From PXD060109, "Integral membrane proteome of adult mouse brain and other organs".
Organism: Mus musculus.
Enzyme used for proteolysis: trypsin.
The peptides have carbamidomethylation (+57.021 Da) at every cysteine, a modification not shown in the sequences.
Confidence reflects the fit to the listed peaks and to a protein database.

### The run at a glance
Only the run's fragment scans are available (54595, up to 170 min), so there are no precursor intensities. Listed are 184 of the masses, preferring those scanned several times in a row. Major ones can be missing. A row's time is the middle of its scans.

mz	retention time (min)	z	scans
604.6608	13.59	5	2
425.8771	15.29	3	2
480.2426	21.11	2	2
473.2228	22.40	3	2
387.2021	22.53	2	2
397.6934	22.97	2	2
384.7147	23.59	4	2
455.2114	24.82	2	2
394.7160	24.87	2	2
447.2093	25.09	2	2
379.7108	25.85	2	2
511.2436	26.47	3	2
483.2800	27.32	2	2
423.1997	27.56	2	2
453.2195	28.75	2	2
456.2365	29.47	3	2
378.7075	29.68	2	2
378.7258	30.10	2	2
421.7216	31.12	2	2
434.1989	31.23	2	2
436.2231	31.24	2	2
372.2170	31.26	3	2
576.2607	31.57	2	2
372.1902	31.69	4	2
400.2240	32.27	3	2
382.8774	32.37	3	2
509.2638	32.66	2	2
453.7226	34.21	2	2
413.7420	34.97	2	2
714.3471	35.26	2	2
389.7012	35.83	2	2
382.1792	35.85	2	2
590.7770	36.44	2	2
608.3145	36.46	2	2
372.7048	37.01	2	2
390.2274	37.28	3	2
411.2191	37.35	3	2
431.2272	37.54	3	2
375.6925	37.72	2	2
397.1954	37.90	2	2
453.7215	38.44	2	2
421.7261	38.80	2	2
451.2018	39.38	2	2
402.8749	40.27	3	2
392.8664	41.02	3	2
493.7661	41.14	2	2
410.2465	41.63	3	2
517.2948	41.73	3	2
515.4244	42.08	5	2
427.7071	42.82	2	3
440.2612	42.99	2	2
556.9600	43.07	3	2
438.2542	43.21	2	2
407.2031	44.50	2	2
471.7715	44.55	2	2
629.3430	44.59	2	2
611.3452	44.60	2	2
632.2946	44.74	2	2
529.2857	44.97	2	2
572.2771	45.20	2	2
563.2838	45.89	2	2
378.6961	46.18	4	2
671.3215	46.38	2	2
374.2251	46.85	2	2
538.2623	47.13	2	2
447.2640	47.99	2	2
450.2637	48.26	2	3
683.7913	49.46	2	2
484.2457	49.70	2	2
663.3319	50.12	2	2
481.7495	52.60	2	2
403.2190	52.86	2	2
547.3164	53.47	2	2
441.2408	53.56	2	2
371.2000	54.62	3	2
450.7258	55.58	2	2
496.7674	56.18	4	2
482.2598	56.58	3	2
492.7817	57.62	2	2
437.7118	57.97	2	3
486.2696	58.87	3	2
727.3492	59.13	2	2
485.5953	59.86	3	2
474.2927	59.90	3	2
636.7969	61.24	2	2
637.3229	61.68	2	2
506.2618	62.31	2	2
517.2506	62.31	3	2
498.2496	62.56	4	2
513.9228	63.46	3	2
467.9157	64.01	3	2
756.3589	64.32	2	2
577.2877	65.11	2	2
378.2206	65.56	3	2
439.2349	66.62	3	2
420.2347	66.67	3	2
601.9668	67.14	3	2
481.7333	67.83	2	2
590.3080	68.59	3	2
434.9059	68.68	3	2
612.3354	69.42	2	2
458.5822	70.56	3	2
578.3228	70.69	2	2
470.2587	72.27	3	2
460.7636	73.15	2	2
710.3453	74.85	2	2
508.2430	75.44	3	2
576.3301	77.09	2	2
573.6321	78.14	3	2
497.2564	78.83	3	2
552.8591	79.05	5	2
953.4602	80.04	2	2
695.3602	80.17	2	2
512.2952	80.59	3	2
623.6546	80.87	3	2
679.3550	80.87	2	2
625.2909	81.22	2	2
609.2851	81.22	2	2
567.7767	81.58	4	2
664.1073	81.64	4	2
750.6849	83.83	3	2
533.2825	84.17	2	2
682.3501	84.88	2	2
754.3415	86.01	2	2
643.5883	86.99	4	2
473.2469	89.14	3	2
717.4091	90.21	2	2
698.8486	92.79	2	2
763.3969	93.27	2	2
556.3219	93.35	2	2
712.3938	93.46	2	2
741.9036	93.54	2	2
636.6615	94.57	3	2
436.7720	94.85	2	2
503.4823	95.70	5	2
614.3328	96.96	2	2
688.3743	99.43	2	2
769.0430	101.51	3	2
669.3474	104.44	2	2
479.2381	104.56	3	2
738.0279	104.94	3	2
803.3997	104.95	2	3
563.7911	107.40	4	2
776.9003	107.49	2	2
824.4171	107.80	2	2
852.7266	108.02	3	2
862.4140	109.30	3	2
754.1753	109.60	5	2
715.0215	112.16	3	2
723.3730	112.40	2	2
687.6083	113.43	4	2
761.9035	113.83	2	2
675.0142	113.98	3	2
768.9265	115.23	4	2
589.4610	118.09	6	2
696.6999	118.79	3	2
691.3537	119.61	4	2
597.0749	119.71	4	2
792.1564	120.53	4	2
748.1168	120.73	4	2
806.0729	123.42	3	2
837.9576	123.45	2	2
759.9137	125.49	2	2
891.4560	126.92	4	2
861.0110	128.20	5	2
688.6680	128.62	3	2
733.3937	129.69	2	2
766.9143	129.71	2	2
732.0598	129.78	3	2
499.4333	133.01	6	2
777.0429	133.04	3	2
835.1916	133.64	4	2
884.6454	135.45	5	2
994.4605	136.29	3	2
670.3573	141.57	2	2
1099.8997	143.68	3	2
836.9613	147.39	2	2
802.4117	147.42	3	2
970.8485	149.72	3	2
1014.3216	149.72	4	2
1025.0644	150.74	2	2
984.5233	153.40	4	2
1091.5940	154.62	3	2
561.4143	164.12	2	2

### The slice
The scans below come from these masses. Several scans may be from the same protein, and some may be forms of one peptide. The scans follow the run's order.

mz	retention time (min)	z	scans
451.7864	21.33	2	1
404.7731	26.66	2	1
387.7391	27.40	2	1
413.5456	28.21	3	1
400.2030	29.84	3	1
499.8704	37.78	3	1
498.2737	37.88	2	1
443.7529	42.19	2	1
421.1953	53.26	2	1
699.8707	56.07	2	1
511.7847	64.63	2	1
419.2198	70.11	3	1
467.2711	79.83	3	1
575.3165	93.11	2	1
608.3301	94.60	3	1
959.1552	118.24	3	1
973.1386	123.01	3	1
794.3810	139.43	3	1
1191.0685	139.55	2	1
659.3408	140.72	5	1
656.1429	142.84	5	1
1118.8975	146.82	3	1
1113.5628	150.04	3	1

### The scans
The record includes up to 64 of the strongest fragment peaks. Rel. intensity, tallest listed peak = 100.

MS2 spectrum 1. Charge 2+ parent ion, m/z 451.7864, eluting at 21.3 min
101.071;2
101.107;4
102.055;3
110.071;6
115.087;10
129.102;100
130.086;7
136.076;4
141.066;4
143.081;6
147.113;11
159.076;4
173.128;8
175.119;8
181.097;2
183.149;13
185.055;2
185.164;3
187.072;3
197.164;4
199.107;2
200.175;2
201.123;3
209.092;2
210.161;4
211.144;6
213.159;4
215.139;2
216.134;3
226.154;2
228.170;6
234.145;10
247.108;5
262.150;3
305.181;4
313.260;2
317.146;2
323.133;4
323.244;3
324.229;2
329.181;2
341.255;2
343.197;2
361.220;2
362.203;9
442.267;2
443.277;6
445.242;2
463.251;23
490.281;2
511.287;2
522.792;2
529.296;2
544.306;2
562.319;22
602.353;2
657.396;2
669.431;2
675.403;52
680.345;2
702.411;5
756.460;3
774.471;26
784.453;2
Marked peaks: [(101.107, "a1"), (129.102, "y1-H2O"), (130.086, "y1-NH3"), (141.066, "internal-TG-H2O"), (147.113, "y1"), (159.076, "internal-TG"), (173.128, "internal-VT-CO"), (185.164, "internal-VI-CO"), (200.175, "a2"), (201.123, "internal-VT"), (210.161, "b2-H2O"), (211.144, "b2-NH3"), (213.159, "internal-VI"), (216.134, "y2-H2O"), (228.170, "b2"), (234.145, "y2"), (305.181, "y3"), (313.260, "a3"), (317.146, "internal-TGAS"), (323.244, "b3-H2O"), (324.229, "b3-NH3"), (329.181, "internal-VTGA"), (341.255, "b3"), (362.203, "y4"), (443.277, "parent-NH3(2+)"), (445.242, "y5-H2O"), (463.251, "y5"), (544.306, "y6-H2O"), (562.319, "y6"), (657.396, "y7-H2O"), (669.431, "b7"), (675.403, "y7"), (756.460, "b8"), (774.471, "y8")]
Leading candidate: KVIVTGASK, very high
From: 11-beta-hydroxysteroid dehydrogenase 1 (Hsd11b1, P50172)

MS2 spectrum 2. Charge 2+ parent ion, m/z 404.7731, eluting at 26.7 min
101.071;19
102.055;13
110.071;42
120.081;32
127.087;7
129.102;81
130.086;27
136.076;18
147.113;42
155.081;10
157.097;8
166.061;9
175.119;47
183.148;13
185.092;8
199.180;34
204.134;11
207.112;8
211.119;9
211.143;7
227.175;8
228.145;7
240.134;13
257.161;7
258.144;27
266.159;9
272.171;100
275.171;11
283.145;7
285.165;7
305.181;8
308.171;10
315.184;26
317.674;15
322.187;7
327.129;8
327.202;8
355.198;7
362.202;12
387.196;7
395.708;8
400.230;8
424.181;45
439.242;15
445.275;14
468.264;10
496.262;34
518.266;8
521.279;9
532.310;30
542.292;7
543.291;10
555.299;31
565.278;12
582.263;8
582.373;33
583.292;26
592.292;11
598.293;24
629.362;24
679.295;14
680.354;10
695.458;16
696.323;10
Marked peaks: [(110.071, "immonium H"), (129.102, "y1-H2O"), (130.086, "y1-NH3"), (147.113, "y1"), (199.180, "a2"), (227.175, "b2"), (582.373, "y5"), (695.458, "y6")]
Leading candidate: ILGIHKK, low
From: Protein PALS2 (Pals2, Q9JLB0), if the peptide is right
Probable second peptide in the scan: ARGPGGSPSGLQK, 3+, precursor 404.55. Ions: b2 228.145, y2 275.171, b3 285.165, b5 439.242, y4 445.275, b6 496.262, y5 532.310, b7 583.292, y6 629.362

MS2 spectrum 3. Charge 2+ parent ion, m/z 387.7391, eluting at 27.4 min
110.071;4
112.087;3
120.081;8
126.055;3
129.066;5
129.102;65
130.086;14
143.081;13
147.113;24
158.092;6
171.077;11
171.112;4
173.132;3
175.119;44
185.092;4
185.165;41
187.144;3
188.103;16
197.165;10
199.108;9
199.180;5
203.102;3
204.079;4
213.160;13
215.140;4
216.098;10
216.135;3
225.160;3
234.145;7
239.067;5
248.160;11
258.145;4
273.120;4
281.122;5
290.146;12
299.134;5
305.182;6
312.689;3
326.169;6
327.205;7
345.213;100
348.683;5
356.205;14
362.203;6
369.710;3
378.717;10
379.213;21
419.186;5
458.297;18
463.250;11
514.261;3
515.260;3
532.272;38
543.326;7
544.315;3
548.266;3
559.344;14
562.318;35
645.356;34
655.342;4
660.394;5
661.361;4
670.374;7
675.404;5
Relative to scan 1, this peptide measures about 128.09 Da lighter. Shared peaks include scan 1's y1, y2, y3, y4, y5, y6 and y7. Shifted by that mass: scan 1's b3 to 213.160 (b2 here).
Marked peaks: [(129.102, "y1-H2O"), (130.086, "y1-NH3"), (147.113, "y1"), (185.165, "a2"), (213.160, "b2"), (216.098, "internal-GAS"), (216.135, "y2-H2O"), (234.145, "y2"), (258.145, "internal-VTG"), (305.182, "y3"), (362.203, "y4"), (463.250, "y5"), (562.318, "y6"), (675.404, "y7")]
Leading candidate: VIVTGASK, very high
From: 11-beta-hydroxysteroid dehydrogenase 1 (Hsd11b1, P50172)

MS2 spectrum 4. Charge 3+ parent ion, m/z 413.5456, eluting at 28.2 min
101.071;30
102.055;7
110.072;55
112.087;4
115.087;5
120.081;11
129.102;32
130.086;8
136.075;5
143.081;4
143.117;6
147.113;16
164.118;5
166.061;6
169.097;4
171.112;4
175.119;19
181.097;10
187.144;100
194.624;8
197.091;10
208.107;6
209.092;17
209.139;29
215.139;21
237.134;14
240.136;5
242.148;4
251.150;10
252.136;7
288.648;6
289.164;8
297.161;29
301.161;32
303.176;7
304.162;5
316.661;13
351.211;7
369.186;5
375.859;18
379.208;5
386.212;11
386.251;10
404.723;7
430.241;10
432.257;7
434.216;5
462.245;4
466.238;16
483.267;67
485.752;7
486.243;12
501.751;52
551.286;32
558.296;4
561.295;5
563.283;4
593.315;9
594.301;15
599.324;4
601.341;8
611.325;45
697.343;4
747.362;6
Marked peaks: [(102.055, "immonium E"), (110.072, "immonium H"), (112.087, "immonium R-NH3"), (175.119, "y1"), (194.624, "y3(2+)"), (209.139, "a2"), (237.134, "b2"), (242.148, "internal-VAA"), (252.136, "y4(2+)"), (304.162, "b6(2+)"), (316.661, "y5(2+)"), (351.211, "a4"), (379.208, "b4"), (466.238, "y8(2+)"), (486.243, "y4-NH3"), (501.751, "y9(2+)"), (551.286, "y10(2+)")]
Leading candidate: HVAALDEDRGR, very high
From: Hexokinase-3 (Hk3, Q3TRM8)

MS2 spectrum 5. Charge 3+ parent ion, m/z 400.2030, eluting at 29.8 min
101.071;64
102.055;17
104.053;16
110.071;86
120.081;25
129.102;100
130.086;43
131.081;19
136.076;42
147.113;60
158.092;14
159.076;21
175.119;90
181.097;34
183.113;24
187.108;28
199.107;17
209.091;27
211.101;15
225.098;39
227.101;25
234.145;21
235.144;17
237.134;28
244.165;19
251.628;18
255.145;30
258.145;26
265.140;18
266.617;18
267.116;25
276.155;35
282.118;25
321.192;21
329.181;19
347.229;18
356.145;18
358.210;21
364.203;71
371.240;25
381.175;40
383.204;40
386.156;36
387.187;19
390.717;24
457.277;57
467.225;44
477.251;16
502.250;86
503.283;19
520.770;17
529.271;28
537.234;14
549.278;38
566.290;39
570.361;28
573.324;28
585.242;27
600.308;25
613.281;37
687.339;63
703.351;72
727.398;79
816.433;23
Marked peaks: [(102.055, "immonium E"), (110.071, "immonium H"), (131.081, "a2"), (136.076, "immonium Y"), (158.092, "y1-NH3"), (159.076, "b2"), (175.119, "y1"), (282.118, "internal-GSH"), (467.225, "y3"), (477.251, "y7(2+)"), (520.770, "y8(2+)"), (549.278, "y9(2+)"), (566.290, "y4"), (703.351, "y5"), (816.433, "y6")]
Leading candidate: TGSHIHVYER, very high
From: GPI alpha-1,2-mannosyltransferase 3 (Pigb, Q9JJQ0)

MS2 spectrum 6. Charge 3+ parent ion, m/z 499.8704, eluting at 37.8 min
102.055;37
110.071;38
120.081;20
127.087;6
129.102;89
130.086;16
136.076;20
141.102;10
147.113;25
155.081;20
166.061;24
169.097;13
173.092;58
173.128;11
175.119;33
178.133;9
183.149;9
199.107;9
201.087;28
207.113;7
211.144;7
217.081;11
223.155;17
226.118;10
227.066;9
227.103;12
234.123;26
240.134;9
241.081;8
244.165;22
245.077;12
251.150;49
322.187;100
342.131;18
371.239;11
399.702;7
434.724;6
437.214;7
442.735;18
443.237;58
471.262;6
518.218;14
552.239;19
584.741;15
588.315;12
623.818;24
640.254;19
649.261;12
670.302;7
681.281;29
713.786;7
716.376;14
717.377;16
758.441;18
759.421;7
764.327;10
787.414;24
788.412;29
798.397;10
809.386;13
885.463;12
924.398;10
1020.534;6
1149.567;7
Marked peaks: [(102.055, "immonium E"), (120.081, "immonium F"), (173.092, "a2"), (175.119, "y1"), (201.087, "b2"), (322.187, "y2"), (437.214, "y3"), (518.218, "y8-H2O(2+)"), (552.239, "y4"), (584.741, "y9(2+)"), (640.254, "y10-H2O(2+)"), (649.261, "y10(2+)"), (681.281, "y5"), (713.786, "y11(2+)"), (809.386, "y6"), (924.398, "y7")]
Leading candidate: AEEDEDKEDDFR, very high
From: Palmitoyltransferase ZDHHC5 (Zdhhc5, Q8VDZ4)

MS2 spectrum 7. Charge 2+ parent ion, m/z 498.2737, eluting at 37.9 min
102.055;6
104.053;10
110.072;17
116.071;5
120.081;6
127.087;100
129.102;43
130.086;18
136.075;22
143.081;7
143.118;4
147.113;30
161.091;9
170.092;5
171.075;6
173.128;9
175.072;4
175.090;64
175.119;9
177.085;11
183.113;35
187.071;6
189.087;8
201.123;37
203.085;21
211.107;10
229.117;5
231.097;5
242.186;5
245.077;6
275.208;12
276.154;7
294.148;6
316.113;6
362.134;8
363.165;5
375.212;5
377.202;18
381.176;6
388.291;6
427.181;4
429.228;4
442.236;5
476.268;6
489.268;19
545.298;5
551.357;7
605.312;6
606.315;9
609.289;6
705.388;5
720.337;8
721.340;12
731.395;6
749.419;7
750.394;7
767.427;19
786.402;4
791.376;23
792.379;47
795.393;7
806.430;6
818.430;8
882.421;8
Marked peaks: [(129.102, "y1-H2O"), (130.086, "y1-NH3"), (136.075, "immonium Y"), (147.113, "y1"), (245.077, "b2"), (275.208, "y2"), (388.291, "y3"), (427.181, "b4-H2O"), (489.268, "parent-H2O(2+)"), (551.357, "y4"), (721.340, "b6")]
Leading candidate: (+42.01)-DSLSYLKK, moderate
From: Transport and Golgi organization 2 homolog (Tango2, P54797), if the peptide is right

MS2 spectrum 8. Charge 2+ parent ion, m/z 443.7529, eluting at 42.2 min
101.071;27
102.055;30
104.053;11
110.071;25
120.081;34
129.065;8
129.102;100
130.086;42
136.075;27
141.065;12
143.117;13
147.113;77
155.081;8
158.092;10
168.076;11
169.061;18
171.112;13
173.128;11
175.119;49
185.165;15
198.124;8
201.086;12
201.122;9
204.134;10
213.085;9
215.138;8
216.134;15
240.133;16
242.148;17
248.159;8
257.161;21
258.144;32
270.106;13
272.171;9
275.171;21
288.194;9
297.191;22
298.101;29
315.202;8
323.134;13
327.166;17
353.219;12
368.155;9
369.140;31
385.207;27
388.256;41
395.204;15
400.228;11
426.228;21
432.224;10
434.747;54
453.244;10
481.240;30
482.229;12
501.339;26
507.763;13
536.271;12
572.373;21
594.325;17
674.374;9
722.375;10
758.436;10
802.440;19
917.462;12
Marked peaks: [(101.071, "a1"), (102.055, "immonium E"), (129.102, "y1-H2O"), (130.086, "y1-NH3"), (147.113, "y1"), (158.092, "a2"), (168.076, "b2-H2O"), (169.061, "b2-NH3"), (201.086, "internal-EA"), (242.148, "internal-LQ"), (257.161, "y2-H2O"), (258.144, "y2-NH3"), (275.171, "y2"), (298.101, "b3-NH3"), (368.155, "b4-H2O"), (369.140, "b4-NH3"), (388.256, "y3"), (434.747, "parent-H2O(2+)"), (481.240, "b5-H2O"), (482.229, "b5-NH3"), (501.339, "y4"), (572.373, "y5"), (594.325, "b6-H2O"), (722.375, "b7-H2O"), (758.436, "y7")]
Leading candidate: QGEALLQK, very high
From: 5'-3' exonuclease PLD4 (Pld4, Q8BG07)

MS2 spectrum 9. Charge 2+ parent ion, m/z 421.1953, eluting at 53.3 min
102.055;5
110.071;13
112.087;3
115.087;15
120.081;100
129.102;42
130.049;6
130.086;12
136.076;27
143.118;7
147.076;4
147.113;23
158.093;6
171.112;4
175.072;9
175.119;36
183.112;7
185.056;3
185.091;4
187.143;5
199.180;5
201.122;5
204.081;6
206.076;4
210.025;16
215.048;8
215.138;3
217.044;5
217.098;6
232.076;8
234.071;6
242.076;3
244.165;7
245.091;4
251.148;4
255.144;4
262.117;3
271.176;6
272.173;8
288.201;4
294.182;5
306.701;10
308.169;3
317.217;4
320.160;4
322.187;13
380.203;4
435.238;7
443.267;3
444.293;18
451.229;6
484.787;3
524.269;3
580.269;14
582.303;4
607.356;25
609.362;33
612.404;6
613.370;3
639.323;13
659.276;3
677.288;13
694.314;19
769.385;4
Marked peaks: [(112.087, "immonium R-NH3"), (120.081, "immonium F"), (136.076, "immonium Y"), (158.093, "y1-NH3"), (175.072, "a2"), (175.119, "y1"), (185.056, "b2-H2O"), (242.076, "b3-H2O"), (255.144, "y2-NH3"), (272.173, "y2"), (320.160, "y5(2+)"), (435.238, "y3"), (582.303, "y4"), (639.323, "y5")]
Leading candidate: DSGFYPR, very high
From: Ribosomal protein S6 kinase (Rps6ka1, E9PWV3)

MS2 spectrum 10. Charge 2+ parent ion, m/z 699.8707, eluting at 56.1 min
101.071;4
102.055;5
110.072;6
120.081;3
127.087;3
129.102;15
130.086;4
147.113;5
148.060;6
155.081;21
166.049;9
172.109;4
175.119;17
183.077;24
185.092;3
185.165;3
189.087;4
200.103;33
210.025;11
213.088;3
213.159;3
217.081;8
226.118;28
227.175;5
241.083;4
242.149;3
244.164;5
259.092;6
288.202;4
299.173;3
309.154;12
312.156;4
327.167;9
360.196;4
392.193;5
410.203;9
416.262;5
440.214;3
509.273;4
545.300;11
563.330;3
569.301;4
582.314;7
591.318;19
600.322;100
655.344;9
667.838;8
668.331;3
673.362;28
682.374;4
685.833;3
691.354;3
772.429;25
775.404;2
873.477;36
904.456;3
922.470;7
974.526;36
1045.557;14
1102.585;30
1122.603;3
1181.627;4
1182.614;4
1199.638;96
Marked peaks: [(101.071, "immonium Q"), (102.055, "immonium E"), (127.087, "internal-PG-CO"), (155.081, "internal-PG"), (172.109, "a2"), (175.119, "y1"), (183.077, "b2-NH3"), (200.103, "b2"), (226.118, "internal-QP"), (242.149, "internal-QL"), (288.202, "y2"), (327.167, "internal-PGAT"), (416.262, "y3"), (545.300, "y4"), (591.318, "y11-H2O(2+)"), (600.322, "y11(2+)"), (673.362, "y5"), (691.354, "parent-NH3(2+)"), (772.429, "y6"), (873.477, "y7"), (974.526, "y8"), (1045.557, "y9"), (1102.585, "y10"), (1181.627, "y11-H2O"), (1182.614, "y11-NH3"), (1199.638, "y11")]
Leading candidate: AQPGATTVQEQLR, very high
From: 5'-3' exonuclease PLD4 (Pld4, Q8BG07)

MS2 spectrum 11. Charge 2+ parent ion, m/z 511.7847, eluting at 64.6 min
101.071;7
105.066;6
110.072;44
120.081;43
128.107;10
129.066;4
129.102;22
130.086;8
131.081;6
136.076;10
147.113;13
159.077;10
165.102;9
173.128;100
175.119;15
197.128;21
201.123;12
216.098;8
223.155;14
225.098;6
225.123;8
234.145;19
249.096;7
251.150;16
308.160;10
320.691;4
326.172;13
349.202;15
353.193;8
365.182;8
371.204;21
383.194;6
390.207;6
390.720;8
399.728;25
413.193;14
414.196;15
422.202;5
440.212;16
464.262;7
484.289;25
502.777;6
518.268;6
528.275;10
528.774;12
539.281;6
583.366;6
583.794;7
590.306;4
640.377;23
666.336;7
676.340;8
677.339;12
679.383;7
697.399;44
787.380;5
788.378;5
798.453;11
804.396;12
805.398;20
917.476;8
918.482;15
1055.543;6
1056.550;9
Marked peaks: [(101.071, "immonium Q"), (110.072, "immonium H"), (129.102, "y1-H2O"), (130.086, "y1-NH3"), (131.081, "internal-TG-CO"), (147.113, "y1"), (159.077, "internal-TG"), (197.128, "a2"), (216.098, "internal-TGG"), (223.155, "internal-LH-CO"), (225.098, "internal-HS"), (225.123, "b2"), (234.145, "y2"), (251.150, "internal-LH"), (308.160, "b3-H2O"), (320.691, "y6(2+)"), (326.172, "b3"), (349.202, "y7(2+)"), (353.193, "y3-H2O"), (365.182, "b4-H2O"), (371.204, "y3"), (383.194, "b4"), (390.720, "y8-H2O(2+)"), (399.728, "y8(2+)"), (422.202, "b5-H2O"), (440.212, "b5"), (484.289, "y4"), (502.777, "parent-H2O(2+)"), (539.281, "b6"), (640.377, "y6"), (679.383, "y7-H2O"), (697.399, "y7"), (798.453, "y8")]
Leading candidate: (-17.03)-QLTGGVLHSK, very high
From: 5'-3' exonuclease PLD4 (Pld4, Q8BG07)
Probable second peptide in the scan: SIFQHIQSAQSQR, 3+, precursor 510.60. Ions: y1 175.119, b2 201.123, y3 390.207, y4 518.268, y6 676.340, y7 804.396, y8 917.476

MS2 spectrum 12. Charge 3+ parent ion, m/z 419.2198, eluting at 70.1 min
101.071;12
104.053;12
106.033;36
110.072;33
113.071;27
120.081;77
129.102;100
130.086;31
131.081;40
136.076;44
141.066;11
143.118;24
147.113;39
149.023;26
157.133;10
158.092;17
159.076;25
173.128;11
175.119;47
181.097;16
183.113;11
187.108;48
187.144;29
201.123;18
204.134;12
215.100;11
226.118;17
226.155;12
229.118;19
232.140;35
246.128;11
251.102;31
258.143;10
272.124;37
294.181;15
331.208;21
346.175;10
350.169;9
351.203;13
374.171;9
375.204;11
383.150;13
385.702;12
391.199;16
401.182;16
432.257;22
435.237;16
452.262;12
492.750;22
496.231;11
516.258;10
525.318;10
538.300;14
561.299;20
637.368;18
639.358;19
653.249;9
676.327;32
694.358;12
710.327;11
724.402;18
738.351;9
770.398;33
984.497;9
Marked peaks: [(101.071, "immonium Q"), (104.053, "immonium M"), (110.072, "immonium H"), (129.102, "y1-H2O"), (130.086, "y1-NH3"), (131.081, "a2"), (141.066, "b2-H2O"), (147.113, "y1"), (159.076, "b2"), (258.143, "y2-NH3"), (383.150, "internal-MNH"), (385.702, "y6(2+)"), (435.237, "y7(2+)"), (492.750, "y8(2+)"), (496.231, "internal-MNHI"), (525.318, "y4"), (639.358, "y5"), (770.398, "y6"), (984.497, "y8")]
Leading candidate: GTLDVMNHIQK, very high
From: GPI alpha-1,2-mannosyltransferase 3 (Pigb, Q9JJQ0)

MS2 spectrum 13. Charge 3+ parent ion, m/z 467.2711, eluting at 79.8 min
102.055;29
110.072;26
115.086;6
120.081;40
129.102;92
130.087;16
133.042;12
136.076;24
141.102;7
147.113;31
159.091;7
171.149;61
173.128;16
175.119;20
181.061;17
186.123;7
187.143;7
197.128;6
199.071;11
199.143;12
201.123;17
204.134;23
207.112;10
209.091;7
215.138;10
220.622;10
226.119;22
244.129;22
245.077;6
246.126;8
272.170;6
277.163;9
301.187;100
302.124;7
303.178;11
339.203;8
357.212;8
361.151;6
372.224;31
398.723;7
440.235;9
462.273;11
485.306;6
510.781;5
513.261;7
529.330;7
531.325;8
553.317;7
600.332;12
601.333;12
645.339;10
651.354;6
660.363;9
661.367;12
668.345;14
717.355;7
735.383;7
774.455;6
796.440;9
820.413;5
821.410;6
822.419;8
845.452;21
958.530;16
Marked peaks: [(129.102, "y1-H2O"), (130.087, "y1-NH3"), (133.042, "immonium C(cam)"), (147.113, "y1"), (171.149, "a2"), (186.123, "y2-H2O"), (199.143, "b2"), (204.134, "y2"), (226.119, "internal-APG"), (301.187, "y3"), (339.203, "internal-IAPG"), (357.212, "internal-DKL"), (361.151, "internal-SLC"), (372.224, "y4"), (485.306, "y5"), (601.333, "y11(2+)"), (645.339, "y6"), (845.452, "y8"), (958.530, "y9")]
Leading candidate: VVDKLSLCIAPGK, very high
From: Three-prime repair exonuclease 1 (Trex1, Q91XB0)
Probable second peptide in the scan: EDESIRPFKVETSDEEIKDLHQR, 6+, precursor 467.57. Ions: y1 175.119, b2 245.077, y2 303.178, y3 440.235, y4 553.317, y5 668.345, y6 796.440

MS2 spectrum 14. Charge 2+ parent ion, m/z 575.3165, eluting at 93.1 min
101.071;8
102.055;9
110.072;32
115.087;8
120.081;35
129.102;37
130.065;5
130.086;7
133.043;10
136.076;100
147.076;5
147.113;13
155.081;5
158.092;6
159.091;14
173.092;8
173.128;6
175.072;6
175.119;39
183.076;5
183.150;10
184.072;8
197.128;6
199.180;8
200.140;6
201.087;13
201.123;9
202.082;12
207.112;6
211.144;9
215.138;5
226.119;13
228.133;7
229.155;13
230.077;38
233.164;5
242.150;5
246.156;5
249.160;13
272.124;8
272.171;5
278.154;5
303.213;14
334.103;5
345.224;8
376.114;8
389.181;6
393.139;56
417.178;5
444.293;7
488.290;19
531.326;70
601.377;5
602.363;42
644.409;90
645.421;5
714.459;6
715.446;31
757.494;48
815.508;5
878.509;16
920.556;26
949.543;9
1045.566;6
Marked peaks: [(136.076, "immonium Y"), (158.092, "y1-NH3"), (173.128, "internal-IS-CO"), (175.119, "y1"), (201.123, "internal-IS"), (202.082, "a2"), (230.077, "b2"), (246.156, "y2"), (345.224, "y3"), (376.114, "b3-NH3"), (393.139, "b3"), (444.293, "y4"), (531.326, "y5"), (644.409, "y6"), (757.494, "y7"), (920.556, "y8")]
Leading candidate: NDYIISVVAR, very high
From: Leukemia inhibitory factor receptor (Lifr, P42703)

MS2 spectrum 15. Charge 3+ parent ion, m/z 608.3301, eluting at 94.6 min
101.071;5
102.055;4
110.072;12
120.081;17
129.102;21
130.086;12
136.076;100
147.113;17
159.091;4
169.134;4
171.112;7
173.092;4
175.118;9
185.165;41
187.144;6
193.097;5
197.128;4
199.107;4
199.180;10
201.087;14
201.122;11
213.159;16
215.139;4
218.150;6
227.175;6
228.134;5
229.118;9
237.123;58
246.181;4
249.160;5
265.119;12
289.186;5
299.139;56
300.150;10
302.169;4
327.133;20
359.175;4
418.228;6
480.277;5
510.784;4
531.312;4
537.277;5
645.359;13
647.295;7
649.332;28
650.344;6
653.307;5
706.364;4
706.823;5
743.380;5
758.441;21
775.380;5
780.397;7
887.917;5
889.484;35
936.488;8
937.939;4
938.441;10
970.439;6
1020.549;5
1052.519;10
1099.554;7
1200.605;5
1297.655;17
Marked peaks: [(102.055, "immonium E"), (110.072, "immonium H"), (129.102, "y1-H2O"), (130.086, "y1-NH3"), (136.076, "immonium Y"), (147.113, "y1"), (185.165, "a2"), (213.159, "b2"), (246.181, "y2"), (480.277, "y4"), (649.332, "y11(2+)"), (780.397, "y6"), (936.488, "y8"), (1099.554, "y9"), (1200.605, "y10"), (1297.655, "y11")]
Leading candidate: IVEALPTYGVHYYAVK, very high
From: FERM domain-containing protein 4B (Frmd4b, Q920B0)
Probable second peptide in the scan: YYMLNIEAAK, 2+, precursor 608.31. Ions: y2 218.150, y3 289.186, b2 327.133, y4 418.228, y5 531.312, y6 645.359, y7 758.441, y8 889.484

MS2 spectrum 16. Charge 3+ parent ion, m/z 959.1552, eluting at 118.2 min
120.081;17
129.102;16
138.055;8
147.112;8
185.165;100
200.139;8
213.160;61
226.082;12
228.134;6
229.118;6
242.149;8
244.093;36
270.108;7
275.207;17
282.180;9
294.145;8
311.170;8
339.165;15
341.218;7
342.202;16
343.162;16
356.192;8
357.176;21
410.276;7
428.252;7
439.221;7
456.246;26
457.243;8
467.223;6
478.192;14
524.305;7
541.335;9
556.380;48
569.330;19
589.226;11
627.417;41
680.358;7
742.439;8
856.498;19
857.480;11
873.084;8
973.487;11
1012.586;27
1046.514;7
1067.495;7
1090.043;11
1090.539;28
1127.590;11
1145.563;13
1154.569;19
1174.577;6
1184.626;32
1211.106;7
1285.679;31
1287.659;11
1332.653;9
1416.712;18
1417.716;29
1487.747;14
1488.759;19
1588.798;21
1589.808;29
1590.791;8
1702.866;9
Marked peaks: [(120.081, "immonium F"), (129.102, "y1-H2O"), (147.112, "y1"), (185.165, "a2"), (200.139, "internal-NL-CO"), (213.160, "b2"), (226.082, "internal-EN-H2O"), (228.134, "internal-NL"), (229.118, "internal-VE"), (242.149, "internal-LQ"), (244.093, "internal-EN"), (275.207, "y2"), (282.180, "internal-PAL"), (339.165, "internal-ENL-H2O"), (342.202, "b3"), (343.162, "internal-VEN"), (356.192, "internal-NLQ"), (357.176, "internal-ENL"), (410.276, "internal-PALK"), (428.252, "a4"), (439.221, "b4-NH3"), (456.246, "b4"), (478.192, "internal-SFNE"), (541.335, "a5"), (556.380, "y5"), (569.330, "b5"), (627.417, "y6"), (680.358, "b6-NH3"), (742.439, "y7"), (856.498, "y8"), (1012.586, "y10"), (1046.514, "y20(2+)"), (1090.043, "y21(2+)"), (1090.539, "y21(2+) 13C"), (1127.590, "y11"), (1145.563, "y22-NH3(2+)"), (1174.577, "b10"), (1184.626, "y12"), (1285.679, "y13"), (1287.659, "b11"), (1416.712, "y14"), (1417.716, "y14 13C"), (1487.747, "y15"), (1488.759, "y15 13C"), (1588.798, "y16"), (1589.808, "y16 13C"), (1590.791, "b14")]
Leading candidate: IVENLQSFNEITAMTGDGVNDAPALKK, very high
From: Sarcoplasmic/endoplasmic reticulum calcium ATPase 3 (Atp2a3, Q64518)

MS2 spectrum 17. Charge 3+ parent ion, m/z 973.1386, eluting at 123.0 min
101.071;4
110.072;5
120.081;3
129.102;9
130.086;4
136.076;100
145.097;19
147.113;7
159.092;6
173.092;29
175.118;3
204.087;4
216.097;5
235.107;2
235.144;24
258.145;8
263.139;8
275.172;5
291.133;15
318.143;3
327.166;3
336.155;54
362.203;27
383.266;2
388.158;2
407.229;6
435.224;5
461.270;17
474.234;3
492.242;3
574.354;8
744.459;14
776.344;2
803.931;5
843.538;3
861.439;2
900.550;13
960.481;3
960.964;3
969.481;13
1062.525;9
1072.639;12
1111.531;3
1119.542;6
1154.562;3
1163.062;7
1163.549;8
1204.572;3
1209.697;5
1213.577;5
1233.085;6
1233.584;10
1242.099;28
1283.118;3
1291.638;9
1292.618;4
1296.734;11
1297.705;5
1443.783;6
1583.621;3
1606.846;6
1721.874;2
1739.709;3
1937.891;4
Marked peaks: [(101.071, "immonium Q"), (110.072, "immonium H"), (120.081, "immonium F"), (129.102, "y1-H2O"), (130.086, "y1-NH3"), (136.076, "immonium Y"), (145.097, "a2"), (147.113, "y1"), (159.092, "immonium W"), (173.092, "b2"), (216.097, "internal-SQ"), (235.107, "internal-AY"), (235.144, "internal-YV-CO"), (258.145, "y2-NH3"), (263.139, "internal-YV"), (275.172, "y2"), (318.143, "b3-H2O"), (336.155, "b3"), (362.203, "y3"), (383.266, "internal-VGLI"), (388.158, "internal-SNW"), (407.229, "a4"), (435.224, "b4"), (461.270, "y4"), (474.234, "b5-H2O"), (492.242, "b5"), (574.354, "y5"), (744.459, "y7"), (803.931, "y15(2+)"), (843.538, "y8"), (861.439, "y16(2+)"), (900.550, "y9"), (960.481, "y18-H2O(2+)"), (960.964, "y18-NH3(2+)"), (969.481, "y18(2+)"), (1062.525, "y19(2+)"), (1072.639, "y11"), (1119.542, "y20(2+)"), (1154.562, "y21-NH3(2+)"), (1163.062, "y21(2+)"), (1204.572, "y22-H2O(2+)"), (1209.697, "y12"), (1213.577, "y22(2+)"), (1233.085, "y23-H2O(2+)"), (1233.584, "y23-NH3(2+)"), (1242.099, "y23(2+)"), (1283.118, "y24-NH3(2+)"), (1291.638, "y24(2+)"), (1296.734, "y13"), (1443.783, "y14"), (1606.846, "y15"), (1721.874, "y16")]
Leading candidate: TAYVGTSNWSEDYFSHTAGVGLIVSQK, very high
From: 5'-3' exonuclease PLD4 (Pld4, Q8BG07)

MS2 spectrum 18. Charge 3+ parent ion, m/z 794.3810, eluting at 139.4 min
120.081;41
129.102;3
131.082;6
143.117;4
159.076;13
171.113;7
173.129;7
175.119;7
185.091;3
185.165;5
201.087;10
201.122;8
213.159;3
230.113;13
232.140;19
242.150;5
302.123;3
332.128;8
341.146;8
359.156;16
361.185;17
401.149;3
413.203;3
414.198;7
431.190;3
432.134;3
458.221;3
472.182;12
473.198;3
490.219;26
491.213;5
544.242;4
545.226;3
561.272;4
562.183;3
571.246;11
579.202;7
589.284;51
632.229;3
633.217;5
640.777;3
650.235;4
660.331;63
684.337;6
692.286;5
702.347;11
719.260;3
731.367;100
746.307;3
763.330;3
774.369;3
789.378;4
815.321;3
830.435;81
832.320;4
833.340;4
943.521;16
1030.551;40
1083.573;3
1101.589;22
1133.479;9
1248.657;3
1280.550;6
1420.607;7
Marked peaks: [(120.081, "immonium F"), (131.082, "a2"), (143.117, "internal-VA-CO"), (159.076, "b2"), (171.113, "internal-VA"), (173.129, "internal-LS-CO"), (175.119, "y1"), (185.165, "internal-VL-CO"), (201.087, "internal-AE"), (201.122, "internal-LS"), (213.159, "internal-VL"), (230.113, "b3"), (232.140, "y2"), (242.150, "internal-VAA"), (332.128, "internal-AEM"), (341.146, "b4-H2O"), (359.156, "b4"), (361.185, "y3"), (432.134, "internal-SDDN"), (472.182, "b5-H2O"), (473.198, "y4-NH3"), (660.331, "y6"), (684.337, "b7-H2O"), (702.347, "b7"), (731.367, "y7"), (789.378, "b8"), (830.435, "y8"), (943.521, "y9"), (1030.551, "y10"), (1083.573, "y11-H2O"), (1101.589, "y11"), (1133.479, "b11"), (1248.657, "y12"), (1280.550, "b12"), (1420.607, "b14-H2O")]
Leading candidate: SAAEMVLSDDNFASIVAAVEEGR, very high
From: Sarcoplasmic/endoplasmic reticulum calcium ATPase 3 (Atp2a3, Q64518)

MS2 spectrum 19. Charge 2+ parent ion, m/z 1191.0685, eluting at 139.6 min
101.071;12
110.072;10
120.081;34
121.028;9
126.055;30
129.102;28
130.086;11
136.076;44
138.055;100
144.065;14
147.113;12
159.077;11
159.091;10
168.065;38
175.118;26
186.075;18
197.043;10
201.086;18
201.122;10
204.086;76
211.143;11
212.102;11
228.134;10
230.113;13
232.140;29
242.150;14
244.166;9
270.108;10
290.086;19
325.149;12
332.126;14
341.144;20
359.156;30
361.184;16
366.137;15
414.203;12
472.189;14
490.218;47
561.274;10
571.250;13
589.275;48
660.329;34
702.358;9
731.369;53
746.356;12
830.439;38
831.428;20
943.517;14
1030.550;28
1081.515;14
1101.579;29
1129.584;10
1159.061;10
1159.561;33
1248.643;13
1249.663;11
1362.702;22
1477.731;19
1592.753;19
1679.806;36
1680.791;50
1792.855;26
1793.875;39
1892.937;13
Same neutral mass as scan 18, at another charge and at about the same time. Recurring here: that scan's y3, y6, y7, y8, y9, y10, y11 and y12.
Marked peaks: [(120.081, "immonium F"), (159.077, "b2"), (175.118, "y1"), (201.086, "internal-AE"), (201.122, "internal-LS"), (212.102, "b3-H2O"), (230.113, "b3"), (232.140, "y2"), (242.150, "internal-VAA"), (332.126, "internal-AEM"), (341.144, "b4-H2O"), (359.156, "b4"), (361.184, "y3"), (472.189, "b5-H2O"), (490.218, "y4"), (561.274, "a6"), (571.250, "b6-H2O"), (589.275, "b6"), (660.329, "y6"), (702.358, "b7"), (731.369, "y7"), (830.439, "y8"), (943.517, "y9"), (1030.550, "y10"), (1101.579, "y11"), (1248.643, "y12"), (1362.702, "y13"), (1477.731, "y14"), (1592.753, "y15"), (1679.806, "y16"), (1792.855, "b18")]
Leading candidate: SAAEMVLSDDNFASIVAAVEEGR, very high
From: Sarcoplasmic/endoplasmic reticulum calcium ATPase 3 (Atp2a3, Q64518)

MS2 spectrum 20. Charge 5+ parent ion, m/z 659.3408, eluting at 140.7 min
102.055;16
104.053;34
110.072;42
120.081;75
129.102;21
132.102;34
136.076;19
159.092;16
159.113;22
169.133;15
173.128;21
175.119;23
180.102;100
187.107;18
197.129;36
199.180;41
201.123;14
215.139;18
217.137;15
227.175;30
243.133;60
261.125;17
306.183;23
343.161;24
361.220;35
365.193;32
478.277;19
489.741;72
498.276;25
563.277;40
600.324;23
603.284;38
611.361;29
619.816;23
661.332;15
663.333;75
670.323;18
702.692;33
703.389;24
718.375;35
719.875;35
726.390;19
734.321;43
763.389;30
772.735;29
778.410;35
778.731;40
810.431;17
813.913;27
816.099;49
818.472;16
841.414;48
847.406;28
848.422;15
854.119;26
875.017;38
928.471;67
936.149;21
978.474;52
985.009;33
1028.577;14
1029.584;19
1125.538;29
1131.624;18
Marked peaks: [(104.053, "immonium M"), (110.072, "immonium H"), (120.081, "immonium F"), (159.113, "internal-SV-CO"), (173.128, "internal-SL-CO"), (175.119, "y1"), (187.107, "internal-SV"), (197.129, "b2-CH4SO"), (199.180, "internal-LI-CO"), (201.123, "internal-SL"), (215.139, "internal-IT"), (227.175, "internal-LI"), (261.125, "b2"), (306.183, "y5(2+)"), (343.161, "internal-GGLD"), (361.220, "y3"), (365.193, "internal-LNH"), (478.277, "internal-ILNH"), (489.741, "y8(2+)"), (498.276, "y4"), (563.277, "y9(2+)"), (603.284, "b6"), (611.361, "y5"), (619.816, "y10(2+)"), (663.333, "y11(2+)"), (670.323, "b7-CH4SO"), (702.692, "y18(3+)"), (719.875, "y12(2+)"), (726.390, "y6"), (734.321, "b7"), (763.389, "y13(2+)"), (778.410, "y20(3+)"), (813.913, "y14(2+)"), (816.099, "y21(3+)"), (841.414, "y7"), (847.406, "b8"), (928.471, "y16(2+)"), (978.474, "y8"), (985.009, "y17(2+)"), (1125.538, "y9")]
Leading candidate: LM(+15.99)GGLDMLILNHITQTSLSLFHDDIHSVR, very high
From: 11-beta-hydroxysteroid dehydrogenase 1 (Hsd11b1, P50172)

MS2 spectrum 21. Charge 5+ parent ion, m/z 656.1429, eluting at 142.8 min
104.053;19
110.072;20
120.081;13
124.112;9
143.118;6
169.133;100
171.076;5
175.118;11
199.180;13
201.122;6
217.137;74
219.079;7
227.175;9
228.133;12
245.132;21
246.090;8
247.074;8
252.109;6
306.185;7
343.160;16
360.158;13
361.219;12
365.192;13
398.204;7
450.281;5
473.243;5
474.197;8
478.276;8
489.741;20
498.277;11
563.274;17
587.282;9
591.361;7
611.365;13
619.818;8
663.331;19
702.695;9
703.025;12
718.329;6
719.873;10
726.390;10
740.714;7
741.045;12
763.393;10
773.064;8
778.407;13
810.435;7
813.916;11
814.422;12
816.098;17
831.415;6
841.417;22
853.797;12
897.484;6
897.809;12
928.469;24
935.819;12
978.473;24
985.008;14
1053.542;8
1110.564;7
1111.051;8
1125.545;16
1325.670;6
Against scan 20, this peptide measures about 15.99 Da lighter. The peaks in common include that scan's y12(2+), y13(2+), y14(2+), y16(2+), y17(2+), y18(3+), y20(3+) and y21(3+). Shifted by that mass: that scan's b2 to 245.132, b6 to 587.282, b7 to 718.329, b8 to 831.415.
Marked peaks: [(104.053, "immonium M"), (110.072, "immonium H"), (120.081, "immonium F"), (175.118, "y1"), (199.180, "internal-LI-CO"), (201.122, "internal-SL"), (217.137, "a2"), (219.079, "internal-DM-CO"), (227.175, "internal-LI"), (228.133, "internal-LN"), (245.132, "b2"), (246.090, "internal-MGG"), (247.074, "internal-DM"), (252.109, "internal-NH"), (306.185, "y5(2+)"), (343.160, "internal-GGLD"), (360.158, "internal-LDM"), (361.219, "y3"), (365.192, "internal-LNH"), (473.243, "internal-LDML"), (478.276, "internal-ILNH"), (489.741, "y8(2+)"), (498.277, "y4"), (563.274, "y9(2+)"), (587.282, "b6"), (611.365, "y5"), (619.818, "y10(2+)"), (663.331, "y11(2+)"), (702.695, "y18(3+)"), (703.025, "y18(3+) 13C"), (718.329, "b7"), (719.873, "y12(2+)"), (726.390, "y6"), (740.714, "y19(3+)"), (741.045, "y19(3+) 13C"), (763.393, "y13(2+)"), (778.407, "y20(3+)"), (813.916, "y14(2+)"), (814.422, "y14(2+) 13C"), (816.098, "y21(3+)"), (831.415, "b8"), (841.417, "y7"), (853.797, "y22(3+)"), (897.484, "y23(3+)"), (928.469, "y16(2+)"), (935.819, "y24(3+)"), (978.473, "y8"), (985.008, "y17(2+)"), (1053.542, "y18(2+)"), (1110.564, "y19(2+)"), (1125.545, "y9"), (1325.670, "y11")]
Leading candidate: LMGGLDMLILNHITQTSLSLFHDDIHSVR, very high
From: 11-beta-hydroxysteroid dehydrogenase 1 (Hsd11b1, P50172)

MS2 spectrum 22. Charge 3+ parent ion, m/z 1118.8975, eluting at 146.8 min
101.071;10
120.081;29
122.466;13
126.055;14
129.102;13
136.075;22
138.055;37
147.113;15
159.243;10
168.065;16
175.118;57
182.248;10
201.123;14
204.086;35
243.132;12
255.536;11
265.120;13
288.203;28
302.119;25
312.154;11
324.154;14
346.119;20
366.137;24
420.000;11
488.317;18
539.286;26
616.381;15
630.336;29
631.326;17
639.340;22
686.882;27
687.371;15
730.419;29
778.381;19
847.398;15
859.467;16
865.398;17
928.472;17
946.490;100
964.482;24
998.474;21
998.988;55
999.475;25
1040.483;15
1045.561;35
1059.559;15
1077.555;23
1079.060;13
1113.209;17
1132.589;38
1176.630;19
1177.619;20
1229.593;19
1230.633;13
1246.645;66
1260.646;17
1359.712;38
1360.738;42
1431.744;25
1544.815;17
Marked peaks: [(101.071, "immonium Q"), (120.081, "immonium F"), (175.118, "y1"), (201.123, "internal-LS"), (243.132, "internal-IE"), (288.203, "y2"), (346.119, "internal-CNA"), (488.317, "y4"), (616.381, "y5"), (730.419, "y6"), (778.381, "b7"), (847.398, "b8-H2O"), (859.467, "y7"), (865.398, "b8"), (928.472, "y8-H2O"), (946.490, "y8"), (964.482, "b9"), (1045.561, "y9"), (1059.559, "b10-H2O"), (1077.555, "b10"), (1113.209, "parent-NH3(3+)"), (1132.589, "y10"), (1176.630, "b11"), (1229.593, "y11-NH3"), (1246.645, "y11"), (1359.712, "y12"), (1544.815, "y14")]
Leading candidate: FPTTM(+15.99)ALSVLVTIEMCNALNSVSENQSLLR, very high
From: Sarcoplasmic/endoplasmic reticulum calcium ATPase 3 (Atp2a3, Q64518)

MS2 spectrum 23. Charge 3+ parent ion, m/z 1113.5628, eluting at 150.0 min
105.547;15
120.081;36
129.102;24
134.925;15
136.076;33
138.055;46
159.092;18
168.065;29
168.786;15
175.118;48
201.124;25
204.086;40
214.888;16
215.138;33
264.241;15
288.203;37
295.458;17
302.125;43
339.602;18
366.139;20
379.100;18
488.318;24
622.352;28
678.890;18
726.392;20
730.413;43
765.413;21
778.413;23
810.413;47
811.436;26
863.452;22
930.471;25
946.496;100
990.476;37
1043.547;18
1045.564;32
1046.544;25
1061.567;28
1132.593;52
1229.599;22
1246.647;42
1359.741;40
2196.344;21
Against scan 22, this peptide measures about 16.00 Da lighter. Shared peaks include scan 22's y1, y2, y4, y6, y8, y9, y10 and y11. Shifted by that mass: scan 22's b10 to 1061.567.
Marked peaks: [(120.081, "immonium F"), (175.118, "y1"), (201.124, "internal-LS"), (215.138, "internal-TI"), (288.203, "y2"), (488.318, "y4"), (730.413, "y6"), (930.471, "b9-H2O"), (946.496, "y8"), (1043.547, "b10-H2O"), (1045.564, "y9"), (1061.567, "b10"), (1132.593, "y10"), (1229.599, "y11-NH3"), (1246.647, "y11")]
Leading candidate: FPTTMALSVLVTIEMCNALNSVSENQSLLR, high
From: Sarcoplasmic/endoplasmic reticulum calcium ATPase 3 (Atp2a3, Q64518)

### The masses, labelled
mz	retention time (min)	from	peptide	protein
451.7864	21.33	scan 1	KVIVTGASK	Hsd11b1
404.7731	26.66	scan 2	ILGIHKK (only a guess)	Pals2, if the peptide is right
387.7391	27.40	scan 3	VIVTGASK	Hsd11b1
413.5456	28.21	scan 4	HVAALDEDRGR	Hk3
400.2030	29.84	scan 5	TGSHIHVYER	Pigb
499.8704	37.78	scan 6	AEEDEDKEDDFR	Zdhhc5
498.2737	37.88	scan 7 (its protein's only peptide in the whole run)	(+42.01)-DSLSYLKK (uncertain)	Tango2, if the peptide is right (rests on one peptide)
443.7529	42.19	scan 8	QGEALLQK	Pld4
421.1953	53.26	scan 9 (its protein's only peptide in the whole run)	DSGFYPR	Rps6ka1 (rests on one peptide)
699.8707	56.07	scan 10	AQPGATTVQEQLR	Pld4
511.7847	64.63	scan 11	(-17.03)-QLTGGVLHSK	Pld4
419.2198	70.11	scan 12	GTLDVMNHIQK	Pigb
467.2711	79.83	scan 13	VVDKLSLCIAPGK	Trex1
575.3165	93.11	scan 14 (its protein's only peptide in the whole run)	NDYIISVVAR	Lifr (rests on one peptide)
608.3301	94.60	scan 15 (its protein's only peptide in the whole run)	IVEALPTYGVHYYAVK	Frmd4b (rests on one peptide)
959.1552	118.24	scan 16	IVENLQSFNEITAMTGDGVNDAPALKK	Atp2a3
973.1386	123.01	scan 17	TAYVGTSNWSEDYFSHTAGVGLIVSQK	Pld4
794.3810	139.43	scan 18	SAAEMVLSDDNFASIVAAVEEGR	Atp2a3
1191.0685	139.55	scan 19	SAAEMVLSDDNFASIVAAVEEGR	Atp2a3
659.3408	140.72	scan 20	LM(+15.99)GGLDMLILNHITQTSLSLFHDDIHSVR	Hsd11b1
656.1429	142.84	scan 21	LMGGLDMLILNHITQTSLSLFHDDIHSVR	Hsd11b1
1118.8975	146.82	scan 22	FPTTM(+15.99)ALSVLVTIEMCNALNSVSENQSLLR	Atp2a3
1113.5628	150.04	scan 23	FPTTMALSVLVTIEMCNALNSVSENQSLLR	Atp2a3

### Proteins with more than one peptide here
- Scans 1, 3, 20 and 21: 3 peptides of 11-beta-hydroxysteroid dehydrogenase 1 (Hsd11b1, P50172). These scans cover residues 36-44 and 109-137 of its 292 residues.
- Scans 5 and 12: 2 peptides of GPI alpha-1,2-mannosyltransferase 3 (Pigb, Q9JJQ0). These scans cover residues 399-409 and 522-531 of its 542 residues.
- Scans 8, 10, 11 and 17: 4 peptides of 5'-3' exonuclease PLD4 (Pld4, Q8BG07). These scans cover residues 154-161, 205-214, 435-461 and 465-477 of its 503 residues.
- Scans 16, 18, 19, 22 and 23: 3 peptides of Sarcoplasmic/endoplasmic reticulum calcium ATPase 3 (Atp2a3, Q64518). These scans cover residues 687-713, 729-751 and 895-924 of its 999 residues.